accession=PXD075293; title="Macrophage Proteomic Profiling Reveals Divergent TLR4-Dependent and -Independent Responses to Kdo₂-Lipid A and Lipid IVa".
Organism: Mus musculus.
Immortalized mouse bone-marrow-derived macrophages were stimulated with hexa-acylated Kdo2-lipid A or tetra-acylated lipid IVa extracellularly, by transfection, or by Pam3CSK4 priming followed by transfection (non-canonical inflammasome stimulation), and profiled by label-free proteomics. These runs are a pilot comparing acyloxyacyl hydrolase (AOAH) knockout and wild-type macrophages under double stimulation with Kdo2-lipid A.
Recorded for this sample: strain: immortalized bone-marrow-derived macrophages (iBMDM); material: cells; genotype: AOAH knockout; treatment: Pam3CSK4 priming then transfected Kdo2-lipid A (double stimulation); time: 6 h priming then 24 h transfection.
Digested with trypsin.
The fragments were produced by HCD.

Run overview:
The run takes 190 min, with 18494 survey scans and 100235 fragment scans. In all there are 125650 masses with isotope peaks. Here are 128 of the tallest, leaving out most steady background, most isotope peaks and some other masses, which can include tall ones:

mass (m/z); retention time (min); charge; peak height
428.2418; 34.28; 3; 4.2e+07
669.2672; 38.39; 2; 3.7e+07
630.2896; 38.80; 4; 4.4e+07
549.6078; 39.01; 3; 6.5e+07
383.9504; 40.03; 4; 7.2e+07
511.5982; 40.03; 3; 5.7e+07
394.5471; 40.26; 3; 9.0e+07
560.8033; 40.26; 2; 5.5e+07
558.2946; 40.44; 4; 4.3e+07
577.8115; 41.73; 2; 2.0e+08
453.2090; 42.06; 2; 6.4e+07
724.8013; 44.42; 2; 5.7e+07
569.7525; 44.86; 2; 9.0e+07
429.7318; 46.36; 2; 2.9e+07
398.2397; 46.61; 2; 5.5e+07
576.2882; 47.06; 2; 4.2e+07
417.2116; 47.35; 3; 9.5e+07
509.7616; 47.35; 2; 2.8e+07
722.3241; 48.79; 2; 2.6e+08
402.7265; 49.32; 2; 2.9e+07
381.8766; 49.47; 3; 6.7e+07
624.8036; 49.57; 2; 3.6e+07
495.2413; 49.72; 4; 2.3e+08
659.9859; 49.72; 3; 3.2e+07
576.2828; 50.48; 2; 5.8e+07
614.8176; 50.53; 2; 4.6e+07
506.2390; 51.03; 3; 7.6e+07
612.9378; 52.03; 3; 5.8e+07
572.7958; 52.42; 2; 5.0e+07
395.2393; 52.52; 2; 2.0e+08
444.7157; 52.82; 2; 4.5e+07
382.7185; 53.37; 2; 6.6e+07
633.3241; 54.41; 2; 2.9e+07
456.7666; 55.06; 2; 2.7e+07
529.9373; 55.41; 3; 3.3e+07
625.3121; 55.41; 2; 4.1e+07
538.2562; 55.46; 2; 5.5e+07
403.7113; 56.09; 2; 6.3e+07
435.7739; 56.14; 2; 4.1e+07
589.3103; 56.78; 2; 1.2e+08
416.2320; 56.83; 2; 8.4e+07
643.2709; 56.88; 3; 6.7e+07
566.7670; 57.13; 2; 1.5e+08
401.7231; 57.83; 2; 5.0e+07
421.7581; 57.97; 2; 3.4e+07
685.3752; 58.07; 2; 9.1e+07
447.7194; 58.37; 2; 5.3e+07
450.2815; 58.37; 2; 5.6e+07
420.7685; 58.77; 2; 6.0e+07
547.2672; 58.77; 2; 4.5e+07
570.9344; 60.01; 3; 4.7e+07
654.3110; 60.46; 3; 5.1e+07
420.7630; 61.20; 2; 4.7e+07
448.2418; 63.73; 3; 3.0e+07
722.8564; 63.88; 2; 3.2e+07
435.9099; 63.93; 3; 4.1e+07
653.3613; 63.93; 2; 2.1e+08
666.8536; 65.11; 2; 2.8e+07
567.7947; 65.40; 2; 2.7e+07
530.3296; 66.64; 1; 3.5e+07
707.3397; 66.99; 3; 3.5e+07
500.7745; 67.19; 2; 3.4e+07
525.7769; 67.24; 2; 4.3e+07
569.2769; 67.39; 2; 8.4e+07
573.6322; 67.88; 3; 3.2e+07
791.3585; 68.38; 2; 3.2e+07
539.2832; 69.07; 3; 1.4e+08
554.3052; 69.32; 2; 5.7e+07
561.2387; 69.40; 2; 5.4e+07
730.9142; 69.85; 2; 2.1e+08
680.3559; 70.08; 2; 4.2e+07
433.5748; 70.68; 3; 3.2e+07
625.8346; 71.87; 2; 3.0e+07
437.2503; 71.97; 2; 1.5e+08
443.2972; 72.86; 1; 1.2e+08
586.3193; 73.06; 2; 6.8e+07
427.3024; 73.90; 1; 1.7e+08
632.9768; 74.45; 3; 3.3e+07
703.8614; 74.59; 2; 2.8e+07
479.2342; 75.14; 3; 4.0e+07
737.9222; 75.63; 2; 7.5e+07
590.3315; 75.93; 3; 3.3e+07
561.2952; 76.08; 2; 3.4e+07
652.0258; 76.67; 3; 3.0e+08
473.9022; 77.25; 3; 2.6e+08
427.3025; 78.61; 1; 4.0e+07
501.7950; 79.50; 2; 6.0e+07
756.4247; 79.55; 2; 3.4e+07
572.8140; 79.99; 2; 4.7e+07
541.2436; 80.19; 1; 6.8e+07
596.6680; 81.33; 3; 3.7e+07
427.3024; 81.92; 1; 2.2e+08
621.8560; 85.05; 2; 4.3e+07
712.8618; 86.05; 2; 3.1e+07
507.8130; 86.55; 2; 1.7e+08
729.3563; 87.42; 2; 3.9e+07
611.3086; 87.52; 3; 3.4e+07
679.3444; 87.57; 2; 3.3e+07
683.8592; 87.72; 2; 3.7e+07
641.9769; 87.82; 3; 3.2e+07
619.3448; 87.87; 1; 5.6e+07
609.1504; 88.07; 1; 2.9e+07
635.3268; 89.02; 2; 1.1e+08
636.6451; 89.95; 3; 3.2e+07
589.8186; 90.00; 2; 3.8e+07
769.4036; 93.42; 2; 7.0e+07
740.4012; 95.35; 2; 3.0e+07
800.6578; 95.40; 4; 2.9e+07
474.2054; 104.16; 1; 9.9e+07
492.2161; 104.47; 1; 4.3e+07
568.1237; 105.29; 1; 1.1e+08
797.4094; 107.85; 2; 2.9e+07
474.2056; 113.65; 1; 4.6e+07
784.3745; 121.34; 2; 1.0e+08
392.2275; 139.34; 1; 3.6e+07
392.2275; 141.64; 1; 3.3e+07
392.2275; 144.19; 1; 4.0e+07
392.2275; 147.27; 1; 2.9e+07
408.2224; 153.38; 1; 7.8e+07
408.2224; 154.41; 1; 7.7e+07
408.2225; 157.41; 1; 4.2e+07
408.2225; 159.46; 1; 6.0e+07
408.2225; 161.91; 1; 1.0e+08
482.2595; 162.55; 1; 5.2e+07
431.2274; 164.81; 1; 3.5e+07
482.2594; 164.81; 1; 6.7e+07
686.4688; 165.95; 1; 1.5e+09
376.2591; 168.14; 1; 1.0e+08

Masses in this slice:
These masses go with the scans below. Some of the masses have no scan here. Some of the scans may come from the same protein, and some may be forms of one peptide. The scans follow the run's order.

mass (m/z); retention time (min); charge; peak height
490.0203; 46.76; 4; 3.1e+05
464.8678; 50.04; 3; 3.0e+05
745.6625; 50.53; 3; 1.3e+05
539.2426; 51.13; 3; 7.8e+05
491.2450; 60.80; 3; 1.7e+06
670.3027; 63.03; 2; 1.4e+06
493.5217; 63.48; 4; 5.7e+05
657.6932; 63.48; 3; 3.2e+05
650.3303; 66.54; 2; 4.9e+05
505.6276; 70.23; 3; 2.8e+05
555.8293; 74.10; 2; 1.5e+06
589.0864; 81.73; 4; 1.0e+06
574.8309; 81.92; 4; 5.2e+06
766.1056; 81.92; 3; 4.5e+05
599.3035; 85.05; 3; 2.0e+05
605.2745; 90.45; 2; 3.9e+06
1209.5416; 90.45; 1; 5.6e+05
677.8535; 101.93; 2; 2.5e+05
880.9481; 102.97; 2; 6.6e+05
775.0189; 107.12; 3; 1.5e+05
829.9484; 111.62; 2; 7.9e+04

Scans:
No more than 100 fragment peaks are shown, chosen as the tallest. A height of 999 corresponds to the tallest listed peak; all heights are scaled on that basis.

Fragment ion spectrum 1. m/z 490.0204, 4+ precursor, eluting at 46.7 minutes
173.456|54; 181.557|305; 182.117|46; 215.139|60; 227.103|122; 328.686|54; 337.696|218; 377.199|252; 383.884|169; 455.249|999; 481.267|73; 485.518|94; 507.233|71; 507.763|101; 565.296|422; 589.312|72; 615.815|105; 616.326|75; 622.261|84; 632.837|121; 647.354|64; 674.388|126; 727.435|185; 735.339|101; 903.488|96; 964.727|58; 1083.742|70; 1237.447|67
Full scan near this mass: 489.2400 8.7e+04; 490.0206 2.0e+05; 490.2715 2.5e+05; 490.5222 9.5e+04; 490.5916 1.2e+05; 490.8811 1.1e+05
Best match: KALLATETPEASAPGTSGKK
Conf.: 0.60
From: Ribosomal L1 domain-containing protein 1 (Rsl1d1, Q8BVY0), if the peptide is right
Explained peaks:
y12(2+)	565.296
y12(3+)	377.199
y7(2+)	337.696
b7	727.435
y7	674.388
y13(2+)	615.815
y11-H2O(2+)	507.763
y10	903.488
precursor-H2O(4+)	485.518
y7-H2O(2+)	328.686

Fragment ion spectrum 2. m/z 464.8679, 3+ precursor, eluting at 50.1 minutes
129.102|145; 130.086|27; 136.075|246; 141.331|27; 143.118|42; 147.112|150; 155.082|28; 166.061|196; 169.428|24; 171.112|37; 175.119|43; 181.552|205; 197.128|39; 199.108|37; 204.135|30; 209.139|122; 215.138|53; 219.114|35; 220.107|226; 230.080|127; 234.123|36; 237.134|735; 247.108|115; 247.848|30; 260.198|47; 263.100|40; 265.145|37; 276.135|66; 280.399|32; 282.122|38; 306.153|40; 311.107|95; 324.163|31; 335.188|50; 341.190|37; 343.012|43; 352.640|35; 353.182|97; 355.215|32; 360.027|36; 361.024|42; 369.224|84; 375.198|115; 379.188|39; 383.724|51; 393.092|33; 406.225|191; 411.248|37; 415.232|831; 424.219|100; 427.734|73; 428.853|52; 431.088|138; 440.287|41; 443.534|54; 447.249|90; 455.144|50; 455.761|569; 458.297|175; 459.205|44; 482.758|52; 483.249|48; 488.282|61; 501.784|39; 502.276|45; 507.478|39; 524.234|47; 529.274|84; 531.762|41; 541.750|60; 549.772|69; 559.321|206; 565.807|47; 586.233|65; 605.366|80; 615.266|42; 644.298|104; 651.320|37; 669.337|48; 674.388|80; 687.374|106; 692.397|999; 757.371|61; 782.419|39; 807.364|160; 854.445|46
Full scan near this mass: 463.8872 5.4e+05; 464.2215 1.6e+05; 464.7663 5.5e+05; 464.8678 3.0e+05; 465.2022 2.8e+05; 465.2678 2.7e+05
Best match: YM[+15.9949]FQYDSTHGK
Conf.: 0.90
From: Glyceraldehyde-3-phosphate dehydrogenase (Gapdh, P16858)
Explained peaks:
Imm-Y	136.075
y7	807.364
y1	147.112
y1-H2O	129.102
b2-CH4SO	247.108
y6	644.298
b2	311.107
y5	529.274
b4	586.233
y9(2+)	541.750
precursor-CH4SO(3+)	443.534
y8-H2O(2+)	459.205
y10(2+)	615.266
y3	341.190
y5(2+)	265.145
y3-NH3	324.163
y2	204.135
y1-NH3	130.086

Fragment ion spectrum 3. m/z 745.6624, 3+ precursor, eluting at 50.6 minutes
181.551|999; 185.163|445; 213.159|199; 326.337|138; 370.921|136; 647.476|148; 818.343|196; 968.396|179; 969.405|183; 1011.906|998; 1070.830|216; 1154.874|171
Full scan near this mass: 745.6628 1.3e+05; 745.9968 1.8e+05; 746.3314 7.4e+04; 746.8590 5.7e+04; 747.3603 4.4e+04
Best match: VISGDQDLEENM[+15.9949]DEDRPEK
Conf.: 0.60
From: NudC domain-containing protein 1 (Nudcd1, Q6PIP5), if the peptide is right
Explained peaks:
y17(2+)	1011.906
a2	185.163
b2	213.159
y13(2+)	818.343
y16(2+)	968.396

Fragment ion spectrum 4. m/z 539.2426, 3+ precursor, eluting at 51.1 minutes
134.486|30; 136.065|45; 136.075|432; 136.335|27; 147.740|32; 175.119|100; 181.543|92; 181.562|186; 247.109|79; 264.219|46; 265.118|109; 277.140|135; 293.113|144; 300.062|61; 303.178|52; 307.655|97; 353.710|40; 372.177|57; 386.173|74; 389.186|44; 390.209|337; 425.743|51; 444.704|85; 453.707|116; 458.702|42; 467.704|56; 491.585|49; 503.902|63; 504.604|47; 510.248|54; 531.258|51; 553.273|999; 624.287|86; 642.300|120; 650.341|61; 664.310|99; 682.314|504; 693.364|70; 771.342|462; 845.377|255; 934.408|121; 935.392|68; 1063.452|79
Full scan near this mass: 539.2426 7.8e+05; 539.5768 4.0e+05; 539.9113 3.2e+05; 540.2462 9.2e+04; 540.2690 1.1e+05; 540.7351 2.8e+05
Best match: AQHGTFEYEYSQR
Conf.: 0.99
From: Splicing factor, proline- and glutamine-rich (Sfpq, Q8VIJ6)
Explained peaks:
y4	553.273
y5	682.314
b7	771.342
Imm-Y	136.075
y3	390.209
y6	845.377
internal-EY	293.113
y4(2+)	277.140
b8	934.408
b6	642.300
internal-EY-CO	265.118
y1	175.119
y5-H2O	664.310
b6-H2O	624.287
b9	1063.452
b7(2+)	386.173
b8(2+)	467.704
y2	303.178
b8-H2O(2+)	458.702

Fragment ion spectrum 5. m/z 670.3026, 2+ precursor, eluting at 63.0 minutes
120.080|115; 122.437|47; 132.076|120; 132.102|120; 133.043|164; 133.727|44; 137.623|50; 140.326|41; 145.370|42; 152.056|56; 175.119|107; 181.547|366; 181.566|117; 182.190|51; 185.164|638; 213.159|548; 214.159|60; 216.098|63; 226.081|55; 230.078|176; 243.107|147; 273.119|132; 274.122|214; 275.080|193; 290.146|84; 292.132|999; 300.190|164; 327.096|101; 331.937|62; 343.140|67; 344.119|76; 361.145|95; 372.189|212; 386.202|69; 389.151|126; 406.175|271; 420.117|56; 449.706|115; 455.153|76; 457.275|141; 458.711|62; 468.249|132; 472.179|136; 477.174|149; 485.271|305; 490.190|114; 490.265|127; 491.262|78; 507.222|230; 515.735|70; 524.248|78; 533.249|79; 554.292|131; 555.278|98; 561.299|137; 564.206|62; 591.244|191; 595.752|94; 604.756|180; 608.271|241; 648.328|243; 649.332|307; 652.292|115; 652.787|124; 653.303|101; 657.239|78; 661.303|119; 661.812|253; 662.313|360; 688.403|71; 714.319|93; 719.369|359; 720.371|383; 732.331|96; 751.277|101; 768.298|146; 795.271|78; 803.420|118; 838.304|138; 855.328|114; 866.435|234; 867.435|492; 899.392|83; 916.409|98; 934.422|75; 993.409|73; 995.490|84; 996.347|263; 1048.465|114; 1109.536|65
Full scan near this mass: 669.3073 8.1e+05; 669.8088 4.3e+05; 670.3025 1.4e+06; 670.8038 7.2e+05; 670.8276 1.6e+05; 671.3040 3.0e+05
Best match: IVSNASC[+57.0215]TTNC[+57.0215]L
Conf.: 0.99
From: Glyceraldehyde-3-phosphate dehydrogenase (Gapdh, P16858) (or a close relative)
Explained peaks:
y2	292.132
a2	185.164
b2	213.159
b5	485.271
y3	406.175
y5	608.271
y4	507.222
y2-H2O	274.122
internal-VSNA	372.189
y5-NH3	591.244
Imm-C(cam)	133.043
b3	300.190
internal-C[+57.0215]TTN	477.174
y6	768.298
a5	457.275
y7-NH3	838.304
internal-SNA	273.119
b5-NH3	468.249
b6-H2O	554.292
y3-NH3	389.151
y1	132.102
precursor-H2O(2+)	661.303
b10	1048.465
y4-NH3	490.190
y7	855.328
y6-NH3	751.277
b9-H2O	916.409
b6-NH3	555.278
b7	732.331
b7-H2O	714.319
b9	934.422

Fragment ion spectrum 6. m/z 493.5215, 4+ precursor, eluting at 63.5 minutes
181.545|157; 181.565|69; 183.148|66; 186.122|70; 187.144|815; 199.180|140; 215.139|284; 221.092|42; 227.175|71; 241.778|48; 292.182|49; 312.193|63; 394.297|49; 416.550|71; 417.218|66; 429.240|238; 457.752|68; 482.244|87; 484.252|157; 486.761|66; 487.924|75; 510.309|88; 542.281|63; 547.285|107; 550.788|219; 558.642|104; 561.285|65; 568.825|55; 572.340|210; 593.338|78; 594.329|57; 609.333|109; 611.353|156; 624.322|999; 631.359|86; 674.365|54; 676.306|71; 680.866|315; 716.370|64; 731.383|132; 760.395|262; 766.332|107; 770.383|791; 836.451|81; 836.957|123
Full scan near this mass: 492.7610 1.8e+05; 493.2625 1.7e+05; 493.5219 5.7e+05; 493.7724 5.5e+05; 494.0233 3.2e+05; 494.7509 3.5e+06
Best match: NGKPITIFQERDPTNIK
Conf.: 0.90
From: Glyceraldehyde-3-phosphate dehydrogenase (Gapdh, P16858)
Explained peaks:
y10(2+)	624.322
y11(2+)	680.866
y9(2+)	550.788
y5	572.340
b6	611.353
y12(2+)	731.383
y14(2+) isotope	836.957
b5	510.309
y14(2+)	836.451
b6-H2O	593.338
y12(3+)	487.924
y10(3+)	416.550
y8(2+)	486.761
internal-PIT	312.193
y9-NH3(2+)	542.281
b6-NH3	594.329

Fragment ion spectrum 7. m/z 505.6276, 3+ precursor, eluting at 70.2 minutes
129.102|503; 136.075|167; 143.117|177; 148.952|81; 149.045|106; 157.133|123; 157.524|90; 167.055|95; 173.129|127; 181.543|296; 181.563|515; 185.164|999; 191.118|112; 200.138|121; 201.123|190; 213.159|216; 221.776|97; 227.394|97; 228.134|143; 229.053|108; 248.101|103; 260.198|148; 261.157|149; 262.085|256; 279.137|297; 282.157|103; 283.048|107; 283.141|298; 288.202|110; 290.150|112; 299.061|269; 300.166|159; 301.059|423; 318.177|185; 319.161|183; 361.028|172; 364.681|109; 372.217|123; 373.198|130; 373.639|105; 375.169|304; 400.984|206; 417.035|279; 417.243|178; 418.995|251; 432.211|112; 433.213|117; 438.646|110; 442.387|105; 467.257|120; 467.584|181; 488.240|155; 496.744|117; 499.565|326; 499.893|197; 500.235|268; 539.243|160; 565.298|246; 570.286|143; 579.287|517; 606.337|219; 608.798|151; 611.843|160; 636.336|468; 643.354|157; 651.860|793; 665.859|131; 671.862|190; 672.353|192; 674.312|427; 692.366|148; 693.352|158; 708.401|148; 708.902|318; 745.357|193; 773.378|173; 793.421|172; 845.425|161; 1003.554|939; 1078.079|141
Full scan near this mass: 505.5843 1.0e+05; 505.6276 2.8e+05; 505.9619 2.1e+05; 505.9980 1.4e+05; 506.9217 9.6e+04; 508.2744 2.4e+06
Best match: VINGKPITIFQER
Conf.: 0.99
From: Glyceraldehyde-3-phosphate dehydrogenase (Gapdh, P16858)
Explained peaks:
a2	185.164
y8	1003.554
y11(2+)	651.860
y4	579.287
b2	213.159
y6	793.421
internal-NGK	300.166
y12(2+)	708.401
y5	692.366
y4(2+)	290.150

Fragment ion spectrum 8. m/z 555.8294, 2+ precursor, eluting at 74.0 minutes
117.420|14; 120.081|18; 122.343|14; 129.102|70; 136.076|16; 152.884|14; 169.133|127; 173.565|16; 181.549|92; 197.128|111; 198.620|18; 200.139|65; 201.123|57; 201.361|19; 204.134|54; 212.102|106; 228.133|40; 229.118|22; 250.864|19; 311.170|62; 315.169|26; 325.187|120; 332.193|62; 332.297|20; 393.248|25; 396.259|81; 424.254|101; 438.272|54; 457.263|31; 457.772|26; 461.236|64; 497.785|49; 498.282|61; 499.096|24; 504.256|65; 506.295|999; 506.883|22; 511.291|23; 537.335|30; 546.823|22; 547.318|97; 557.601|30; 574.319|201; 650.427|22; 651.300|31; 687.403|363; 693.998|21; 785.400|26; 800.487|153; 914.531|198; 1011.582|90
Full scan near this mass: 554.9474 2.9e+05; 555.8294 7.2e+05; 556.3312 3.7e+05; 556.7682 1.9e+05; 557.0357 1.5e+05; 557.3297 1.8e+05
Best match: VPNILLEQGK
Conf.: 0.99
From: Citrate synthase, mitochondrial (Cs, Q9CZU6)
Explained peaks:
y9(2+)	506.295
y6	687.403
y5	574.319
y8	914.531
y7	800.487
a2	169.133
internal-PNI	325.187
b2	197.128
internal-PN	212.102
b4	424.254
precursor-NH3(2+)	547.318
y9	1011.582
a4	396.259
y1-H2O	129.102
internal-NI-CO	200.139
y4	461.236
y3	332.193
b3	311.170
internal-PNIL	438.272
y2	204.134
y9-NH3(2+)	497.785
internal-NI	228.133
b5	537.335
y8(2+)	457.772
y3-NH3	315.169
precursor-H2O(2+)	546.823
b6	650.427

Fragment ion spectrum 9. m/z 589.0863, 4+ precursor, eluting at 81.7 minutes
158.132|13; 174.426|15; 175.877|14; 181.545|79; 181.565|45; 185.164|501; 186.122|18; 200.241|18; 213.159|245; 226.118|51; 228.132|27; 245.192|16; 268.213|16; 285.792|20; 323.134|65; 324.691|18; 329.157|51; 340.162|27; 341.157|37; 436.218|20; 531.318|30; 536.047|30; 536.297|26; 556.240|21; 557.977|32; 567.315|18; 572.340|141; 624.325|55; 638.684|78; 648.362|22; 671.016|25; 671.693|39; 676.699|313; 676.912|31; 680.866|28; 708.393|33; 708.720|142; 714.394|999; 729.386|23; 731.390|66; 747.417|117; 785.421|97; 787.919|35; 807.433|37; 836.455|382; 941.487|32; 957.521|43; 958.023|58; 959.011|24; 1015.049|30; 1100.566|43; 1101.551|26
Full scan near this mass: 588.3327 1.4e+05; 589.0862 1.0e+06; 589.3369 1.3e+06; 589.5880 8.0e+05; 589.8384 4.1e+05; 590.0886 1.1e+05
Relative to scan 6, this peptide measures about 382.26 Da heavier. Recurring here: that scan's y5, y10(2+), y11(2+), y12(2+) and y14(2+).
Best match: LVINGK[+57.0215]PITIFQERDPTNIK
Conf.: 0.70
From: Glyceraldehyde-3-phosphate dehydrogenase (Gapdh, P16858), if the peptide is right
Explained peaks:
y18(3+)	714.394
a2	185.164
y14(2+)	836.455
y17(3+)	676.699
b2	213.159
y5	572.340
y19(3+)	747.417
y16(3+)	638.684
y12(2+)	731.390
y16(2+) isotope	958.023
y10(2+)	624.325
y9	1100.566
y16(2+)	957.521
y13(2+)	787.919
y14(3+)	557.977
y18(4+)	536.047
y11(2+)	680.866
internal-IN	228.132
y18(4+) isotope	536.297

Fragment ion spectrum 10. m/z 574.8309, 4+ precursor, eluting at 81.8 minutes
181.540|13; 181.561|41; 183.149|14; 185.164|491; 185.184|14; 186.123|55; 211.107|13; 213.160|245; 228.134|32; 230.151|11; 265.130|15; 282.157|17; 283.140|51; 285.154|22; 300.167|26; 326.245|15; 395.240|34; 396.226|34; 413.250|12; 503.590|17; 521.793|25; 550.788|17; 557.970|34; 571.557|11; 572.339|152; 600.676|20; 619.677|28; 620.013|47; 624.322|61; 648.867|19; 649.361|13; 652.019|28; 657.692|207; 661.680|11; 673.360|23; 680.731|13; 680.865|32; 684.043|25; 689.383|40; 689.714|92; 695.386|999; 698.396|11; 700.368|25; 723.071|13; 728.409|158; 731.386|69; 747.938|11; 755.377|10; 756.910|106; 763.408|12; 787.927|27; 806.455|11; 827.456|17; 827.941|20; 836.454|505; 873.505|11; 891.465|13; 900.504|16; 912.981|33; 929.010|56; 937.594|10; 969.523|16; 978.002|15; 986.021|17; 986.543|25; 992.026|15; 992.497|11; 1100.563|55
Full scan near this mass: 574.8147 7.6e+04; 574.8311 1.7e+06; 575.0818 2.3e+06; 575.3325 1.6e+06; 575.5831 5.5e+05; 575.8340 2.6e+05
Relative to scan 6, this peptide measures about 325.24 Da heavier. Recurring here: that scan's y5, y9(2+), y10(2+), y11(2+), y12(2+) and y14(2+).
Best match: LVINGKPITIFQERDPTNIK
Conf.: 0.99
From: Glyceraldehyde-3-phosphate dehydrogenase (Gapdh, P16858)
Explained peaks:
y18(3+)	695.386
y14(2+)	836.454
a2	185.164
b2	213.160
y17(3+)	657.692
y19(3+)	728.409
y5	572.339
y12(2+)	731.386
y10(2+)	624.322
y16(2+)	929.010
internal-GK	186.123
y9	1100.563
y16(3+) isotope	620.013
y14(3+)	557.970
y11(2+)	680.865
internal-IN	228.134
y16(3+)	619.677
y13(2+)	787.927
internal-NGK	300.167
y18(4+)	521.793
internal-ING	285.154
y14-NH3(2+)	827.941
y15(3+)	600.676
y9(2+)	550.788
y14-H2O(2+)	827.456
y17(2+)	986.021
y15(2+)	900.504
b3	326.245
internal-INGK	413.250

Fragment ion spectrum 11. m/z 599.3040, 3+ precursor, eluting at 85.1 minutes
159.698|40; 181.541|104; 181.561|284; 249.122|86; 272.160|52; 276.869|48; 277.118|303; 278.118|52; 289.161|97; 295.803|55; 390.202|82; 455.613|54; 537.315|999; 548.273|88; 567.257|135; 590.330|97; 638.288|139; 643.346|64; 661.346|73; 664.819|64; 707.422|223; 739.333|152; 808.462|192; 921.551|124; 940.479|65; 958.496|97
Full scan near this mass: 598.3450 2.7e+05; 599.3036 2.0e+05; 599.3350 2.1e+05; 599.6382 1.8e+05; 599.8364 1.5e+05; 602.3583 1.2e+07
Best match: EVFRLPTDVTAYDNR
Conf.: 0.90
From: NudC domain-containing protein 1 (Nudcd1, Q6PIP5)
Explained peaks:
y6	739.333
y5	638.288
y2	289.161
b8	958.496
b8-H2O	940.479

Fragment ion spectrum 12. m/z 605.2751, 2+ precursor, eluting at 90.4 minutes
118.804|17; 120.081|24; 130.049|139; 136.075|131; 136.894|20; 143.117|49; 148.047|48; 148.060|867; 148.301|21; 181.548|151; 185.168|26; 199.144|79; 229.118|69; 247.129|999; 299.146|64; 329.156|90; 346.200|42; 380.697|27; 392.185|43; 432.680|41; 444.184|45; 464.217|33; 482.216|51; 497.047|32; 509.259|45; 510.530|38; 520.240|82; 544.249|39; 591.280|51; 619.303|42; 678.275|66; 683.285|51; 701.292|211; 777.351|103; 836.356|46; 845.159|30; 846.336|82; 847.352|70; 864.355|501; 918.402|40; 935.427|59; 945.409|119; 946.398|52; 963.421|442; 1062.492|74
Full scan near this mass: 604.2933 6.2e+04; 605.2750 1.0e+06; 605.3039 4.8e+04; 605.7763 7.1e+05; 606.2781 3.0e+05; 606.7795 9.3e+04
Best match: WGEAGAEYVVE
Conf.: 0.99
From: Glyceraldehyde-3-phosphate dehydrogenase (Gapdh, P16858)
Explained peaks:
y2	247.129
y1	148.060
b8	864.355
b9	963.421
b7	701.292
y1-H2O	130.049
Imm-Y	136.075
b9-H2O	945.409
b8-H2O	846.336
internal-VV	199.144
b10	1062.492
y2-H2O	229.118
a9	935.427
b7-H2O	683.285
a8	836.356
y4	509.259
b4	444.184
y3	346.200

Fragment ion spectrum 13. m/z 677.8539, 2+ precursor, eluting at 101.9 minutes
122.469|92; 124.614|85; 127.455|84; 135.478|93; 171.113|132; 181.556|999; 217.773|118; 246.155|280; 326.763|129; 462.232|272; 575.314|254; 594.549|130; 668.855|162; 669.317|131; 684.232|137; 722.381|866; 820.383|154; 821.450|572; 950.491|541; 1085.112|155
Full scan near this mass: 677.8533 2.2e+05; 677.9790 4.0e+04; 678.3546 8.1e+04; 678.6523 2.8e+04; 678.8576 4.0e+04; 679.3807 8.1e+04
Best match: LGSFEVFITDAR
Conf.: 0.99
From: Ribosomal L1 domain-containing protein 1 (Rsl1d1, Q8BVY0)
Explained peaks:
y6	722.381
y7	821.450
y8	950.491
y2	246.155
y4	462.232
y5	575.314
b2	171.113

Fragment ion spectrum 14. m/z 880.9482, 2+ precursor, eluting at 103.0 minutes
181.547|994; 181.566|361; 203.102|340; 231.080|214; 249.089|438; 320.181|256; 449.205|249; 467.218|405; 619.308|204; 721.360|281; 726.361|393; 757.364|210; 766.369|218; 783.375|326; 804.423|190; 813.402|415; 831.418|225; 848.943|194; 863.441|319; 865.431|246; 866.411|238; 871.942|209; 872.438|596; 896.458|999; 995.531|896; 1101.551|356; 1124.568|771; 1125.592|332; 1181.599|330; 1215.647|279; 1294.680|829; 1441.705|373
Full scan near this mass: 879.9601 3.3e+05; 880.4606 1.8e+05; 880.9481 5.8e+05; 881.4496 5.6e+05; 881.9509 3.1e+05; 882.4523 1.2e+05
Best match: VIHDNFGIVEGLM[+15.9949]TTV
Conf.: 0.99
From: Glyceraldehyde-3-phosphate dehydrogenase (Gapdh, P16858)
Explained peaks:
b8	896.458
b9	995.531
b12	1294.680
b10	1124.568
precursor-NH3(2+)	872.438
internal-M[+15.9949]T	249.089
b15-H2O(2+)	813.402
y4	467.218
b6	726.361
b13	1441.705
internal-TT	203.102
b11	1181.599
b7	783.375
b13(2+)	721.360
y3	320.181
y4-H2O	449.205
y8	865.431
y15(2+)	831.418
y7	766.369
internal-M[+15.9949]T-H2O	231.080
precursor-H2O(2+)	871.942
y6-H2O	619.308
precursor-CH4SO(2+)	848.943

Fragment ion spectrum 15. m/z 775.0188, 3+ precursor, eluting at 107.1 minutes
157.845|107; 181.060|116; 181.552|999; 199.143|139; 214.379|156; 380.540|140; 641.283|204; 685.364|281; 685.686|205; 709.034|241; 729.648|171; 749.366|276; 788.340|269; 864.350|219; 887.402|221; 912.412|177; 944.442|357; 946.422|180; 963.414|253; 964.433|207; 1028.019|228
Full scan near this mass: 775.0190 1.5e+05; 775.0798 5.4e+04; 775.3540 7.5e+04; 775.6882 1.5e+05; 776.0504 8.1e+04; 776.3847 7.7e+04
Best match: WGEAGAEYVVESTGVFTTM[+31.9898]EK
Conf.: 0.35
From: Glyceraldehyde-3-phosphate dehydrogenase (Gapdh, P16858), if the peptide is right
Explained peaks:
y8	944.442
y6	788.340
b9	963.414
y7	887.402
b8	864.350
y5	641.283

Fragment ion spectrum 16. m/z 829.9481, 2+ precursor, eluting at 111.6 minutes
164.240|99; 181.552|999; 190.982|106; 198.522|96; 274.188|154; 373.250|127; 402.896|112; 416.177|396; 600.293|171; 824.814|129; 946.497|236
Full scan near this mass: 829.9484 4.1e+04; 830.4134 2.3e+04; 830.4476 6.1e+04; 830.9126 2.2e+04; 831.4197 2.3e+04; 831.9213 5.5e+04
Best match: [+42.0106]-ASSAGLALC[+57.0215]AQTLVVR
Conf.: 0.90
From: tRNA (guanine-N(7)-)-methyltransferase non-catalytic subunit WDR4 (Wdr4, Q9EP82)
Explained peaks:
b5	416.177
y8	946.497
b7	600.293
y2	274.188
y3	373.250

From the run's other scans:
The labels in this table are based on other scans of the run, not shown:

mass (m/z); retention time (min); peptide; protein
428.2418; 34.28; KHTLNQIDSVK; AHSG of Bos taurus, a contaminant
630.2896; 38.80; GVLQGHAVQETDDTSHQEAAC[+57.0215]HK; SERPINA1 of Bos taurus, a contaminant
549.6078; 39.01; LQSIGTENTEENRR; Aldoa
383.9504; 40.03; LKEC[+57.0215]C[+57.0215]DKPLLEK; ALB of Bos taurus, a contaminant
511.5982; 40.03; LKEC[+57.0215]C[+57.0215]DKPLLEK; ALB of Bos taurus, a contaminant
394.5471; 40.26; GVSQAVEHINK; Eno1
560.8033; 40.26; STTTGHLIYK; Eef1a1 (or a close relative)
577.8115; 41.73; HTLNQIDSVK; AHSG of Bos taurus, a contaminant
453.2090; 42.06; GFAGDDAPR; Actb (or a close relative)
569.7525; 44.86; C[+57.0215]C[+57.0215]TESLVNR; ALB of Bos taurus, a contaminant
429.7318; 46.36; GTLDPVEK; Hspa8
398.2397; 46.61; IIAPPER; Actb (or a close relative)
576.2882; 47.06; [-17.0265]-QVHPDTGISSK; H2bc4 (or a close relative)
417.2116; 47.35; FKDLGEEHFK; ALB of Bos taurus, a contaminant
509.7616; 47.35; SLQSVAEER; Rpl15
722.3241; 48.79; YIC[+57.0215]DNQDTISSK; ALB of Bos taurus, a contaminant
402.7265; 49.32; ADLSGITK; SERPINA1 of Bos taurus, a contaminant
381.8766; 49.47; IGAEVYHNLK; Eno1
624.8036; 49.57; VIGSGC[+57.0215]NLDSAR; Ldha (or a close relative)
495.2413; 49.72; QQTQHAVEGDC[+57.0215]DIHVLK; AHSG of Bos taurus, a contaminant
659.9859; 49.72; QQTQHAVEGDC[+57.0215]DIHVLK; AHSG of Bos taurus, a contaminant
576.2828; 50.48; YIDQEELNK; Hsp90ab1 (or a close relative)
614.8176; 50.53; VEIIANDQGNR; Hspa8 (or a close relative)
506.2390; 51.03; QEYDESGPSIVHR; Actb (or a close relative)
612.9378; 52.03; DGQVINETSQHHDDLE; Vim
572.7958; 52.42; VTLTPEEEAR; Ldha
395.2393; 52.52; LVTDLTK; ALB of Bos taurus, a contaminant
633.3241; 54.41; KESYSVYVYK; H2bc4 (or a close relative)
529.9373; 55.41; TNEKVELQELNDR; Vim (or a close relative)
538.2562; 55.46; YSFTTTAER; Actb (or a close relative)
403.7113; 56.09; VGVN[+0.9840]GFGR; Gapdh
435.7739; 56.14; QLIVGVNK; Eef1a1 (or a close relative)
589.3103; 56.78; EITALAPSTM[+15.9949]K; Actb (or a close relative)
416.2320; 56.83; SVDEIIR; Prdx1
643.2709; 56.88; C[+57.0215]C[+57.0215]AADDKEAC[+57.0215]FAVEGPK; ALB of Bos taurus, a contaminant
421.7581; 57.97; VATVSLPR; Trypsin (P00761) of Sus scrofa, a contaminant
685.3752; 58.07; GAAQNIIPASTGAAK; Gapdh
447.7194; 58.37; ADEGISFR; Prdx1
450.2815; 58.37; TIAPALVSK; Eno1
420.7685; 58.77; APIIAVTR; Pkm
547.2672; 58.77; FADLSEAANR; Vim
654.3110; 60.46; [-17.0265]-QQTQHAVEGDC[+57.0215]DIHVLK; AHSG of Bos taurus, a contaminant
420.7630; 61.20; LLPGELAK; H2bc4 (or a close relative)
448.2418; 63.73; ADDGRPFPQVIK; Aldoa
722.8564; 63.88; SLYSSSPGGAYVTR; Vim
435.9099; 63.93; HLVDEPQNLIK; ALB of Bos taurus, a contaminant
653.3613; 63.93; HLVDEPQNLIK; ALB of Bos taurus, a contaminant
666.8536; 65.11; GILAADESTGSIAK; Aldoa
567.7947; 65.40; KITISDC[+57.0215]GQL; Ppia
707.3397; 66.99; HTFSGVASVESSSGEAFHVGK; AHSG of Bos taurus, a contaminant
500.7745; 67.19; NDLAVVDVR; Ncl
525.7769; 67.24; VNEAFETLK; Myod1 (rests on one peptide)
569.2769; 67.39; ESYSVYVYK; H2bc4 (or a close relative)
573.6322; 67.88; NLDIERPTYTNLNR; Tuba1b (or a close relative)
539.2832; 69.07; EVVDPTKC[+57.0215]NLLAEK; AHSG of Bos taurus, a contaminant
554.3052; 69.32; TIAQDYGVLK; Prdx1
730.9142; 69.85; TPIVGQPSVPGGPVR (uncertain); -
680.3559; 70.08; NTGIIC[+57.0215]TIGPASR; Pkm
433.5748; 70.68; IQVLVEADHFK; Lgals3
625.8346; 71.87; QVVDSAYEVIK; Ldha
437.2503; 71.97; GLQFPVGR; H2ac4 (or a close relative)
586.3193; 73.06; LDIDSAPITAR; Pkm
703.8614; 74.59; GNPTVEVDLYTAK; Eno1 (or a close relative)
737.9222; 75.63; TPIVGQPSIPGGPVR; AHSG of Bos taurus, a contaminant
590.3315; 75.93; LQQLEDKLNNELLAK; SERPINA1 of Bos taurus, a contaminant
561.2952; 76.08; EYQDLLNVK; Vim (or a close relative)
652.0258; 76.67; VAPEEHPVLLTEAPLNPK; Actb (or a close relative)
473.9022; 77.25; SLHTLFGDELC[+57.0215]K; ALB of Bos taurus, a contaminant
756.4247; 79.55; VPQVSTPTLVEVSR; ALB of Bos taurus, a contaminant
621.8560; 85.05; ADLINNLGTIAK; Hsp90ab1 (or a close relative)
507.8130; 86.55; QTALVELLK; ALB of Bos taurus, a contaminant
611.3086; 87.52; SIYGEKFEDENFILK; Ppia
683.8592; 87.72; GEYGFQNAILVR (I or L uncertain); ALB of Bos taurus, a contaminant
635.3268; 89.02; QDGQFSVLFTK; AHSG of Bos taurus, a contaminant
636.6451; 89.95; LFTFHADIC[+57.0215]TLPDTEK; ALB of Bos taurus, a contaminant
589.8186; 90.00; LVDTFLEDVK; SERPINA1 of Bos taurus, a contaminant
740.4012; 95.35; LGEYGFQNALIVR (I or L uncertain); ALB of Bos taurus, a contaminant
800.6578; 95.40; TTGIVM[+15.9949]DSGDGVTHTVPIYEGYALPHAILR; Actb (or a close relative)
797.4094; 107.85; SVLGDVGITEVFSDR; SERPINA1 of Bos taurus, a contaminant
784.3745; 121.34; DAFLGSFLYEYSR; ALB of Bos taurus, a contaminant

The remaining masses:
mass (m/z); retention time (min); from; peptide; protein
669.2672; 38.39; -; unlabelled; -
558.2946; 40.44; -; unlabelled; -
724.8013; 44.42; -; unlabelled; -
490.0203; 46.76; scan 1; KALLATETPEASAPGTSGKK (uncertain); Rsl1d1, if the peptide is right
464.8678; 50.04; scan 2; YM[+15.9949]FQYDSTHGK; Gapdh
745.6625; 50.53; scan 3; VISGDQDLEENM[+15.9949]DEDRPEK (uncertain); Nudcd1, if the peptide is right
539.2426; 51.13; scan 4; AQHGTFEYEYSQR; Sfpq
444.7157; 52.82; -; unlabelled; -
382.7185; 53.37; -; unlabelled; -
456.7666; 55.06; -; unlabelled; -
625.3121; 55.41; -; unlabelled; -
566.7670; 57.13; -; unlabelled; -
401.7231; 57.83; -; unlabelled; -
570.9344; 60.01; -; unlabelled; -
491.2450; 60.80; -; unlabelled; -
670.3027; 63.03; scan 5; IVSNASC[+57.0215]TTNC[+57.0215]L; Gapdh (or a close relative)
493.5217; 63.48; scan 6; NGKPITIFQERDPTNIK; Gapdh
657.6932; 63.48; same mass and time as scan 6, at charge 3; NGKPITIFQERDPTNIK; Gapdh
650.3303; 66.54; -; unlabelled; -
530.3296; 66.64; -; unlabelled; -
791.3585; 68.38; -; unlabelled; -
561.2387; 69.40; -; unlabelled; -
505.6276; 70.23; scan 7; VINGKPITIFQER; Gapdh
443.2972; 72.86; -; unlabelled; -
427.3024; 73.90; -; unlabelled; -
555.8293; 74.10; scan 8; VPNILLEQGK; Cs
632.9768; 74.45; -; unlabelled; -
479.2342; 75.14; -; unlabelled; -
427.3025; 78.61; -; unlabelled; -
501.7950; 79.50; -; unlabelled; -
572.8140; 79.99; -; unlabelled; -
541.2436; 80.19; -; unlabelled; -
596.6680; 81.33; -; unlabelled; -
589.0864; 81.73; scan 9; LVINGK[+57.0215]PITIFQERDPTNIK (uncertain); Gapdh, if the peptide is right
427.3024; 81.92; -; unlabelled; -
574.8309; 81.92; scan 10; LVINGKPITIFQERDPTNIK; Gapdh
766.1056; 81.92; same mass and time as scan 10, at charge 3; LVINGKPITIFQERDPTNIK; Gapdh
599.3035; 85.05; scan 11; EVFRLPTDVTAYDNR; Nudcd1
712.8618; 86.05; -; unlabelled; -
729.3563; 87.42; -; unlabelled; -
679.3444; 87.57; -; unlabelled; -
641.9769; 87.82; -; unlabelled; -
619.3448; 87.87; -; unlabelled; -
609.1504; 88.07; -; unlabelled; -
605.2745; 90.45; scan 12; WGEAGAEYVVE; Gapdh
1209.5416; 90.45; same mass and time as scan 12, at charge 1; WGEAGAEYVVE; Gapdh
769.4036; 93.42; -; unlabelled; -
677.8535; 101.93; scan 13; LGSFEVFITDAR; Rsl1d1
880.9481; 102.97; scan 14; VIHDNFGIVEGLM[+15.9949]TTV; Gapdh
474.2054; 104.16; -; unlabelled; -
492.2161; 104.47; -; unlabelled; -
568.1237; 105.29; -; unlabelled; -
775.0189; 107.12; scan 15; WGEAGAEYVVESTGVFTTM[+31.9898]EK (only a guess); Gapdh, if the peptide is right
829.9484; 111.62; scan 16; [+42.0106]-ASSAGLALC[+57.0215]AQTLVVR; Wdr4
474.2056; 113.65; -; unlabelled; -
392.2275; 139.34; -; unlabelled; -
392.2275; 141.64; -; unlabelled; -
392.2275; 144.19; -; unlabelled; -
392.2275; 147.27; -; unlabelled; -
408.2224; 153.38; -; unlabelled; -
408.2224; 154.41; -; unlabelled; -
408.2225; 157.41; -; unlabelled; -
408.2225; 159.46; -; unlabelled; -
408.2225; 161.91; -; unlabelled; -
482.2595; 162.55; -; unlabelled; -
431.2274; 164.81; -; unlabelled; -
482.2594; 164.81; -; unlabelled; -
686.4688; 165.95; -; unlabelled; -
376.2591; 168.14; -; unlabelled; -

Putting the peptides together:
- Scans 2, 5, 6, 7, 10, 12 and 14: 7 peptides of Glyceraldehyde-3-phosphate dehydrogenase (Gapdh, P16858). These scans cover residues 43-53, 65-95, 144-155 and 161-176 of its 333 residues. 1 of the peptides could also come from a close relative. Scans 9 and 15 may belong here too.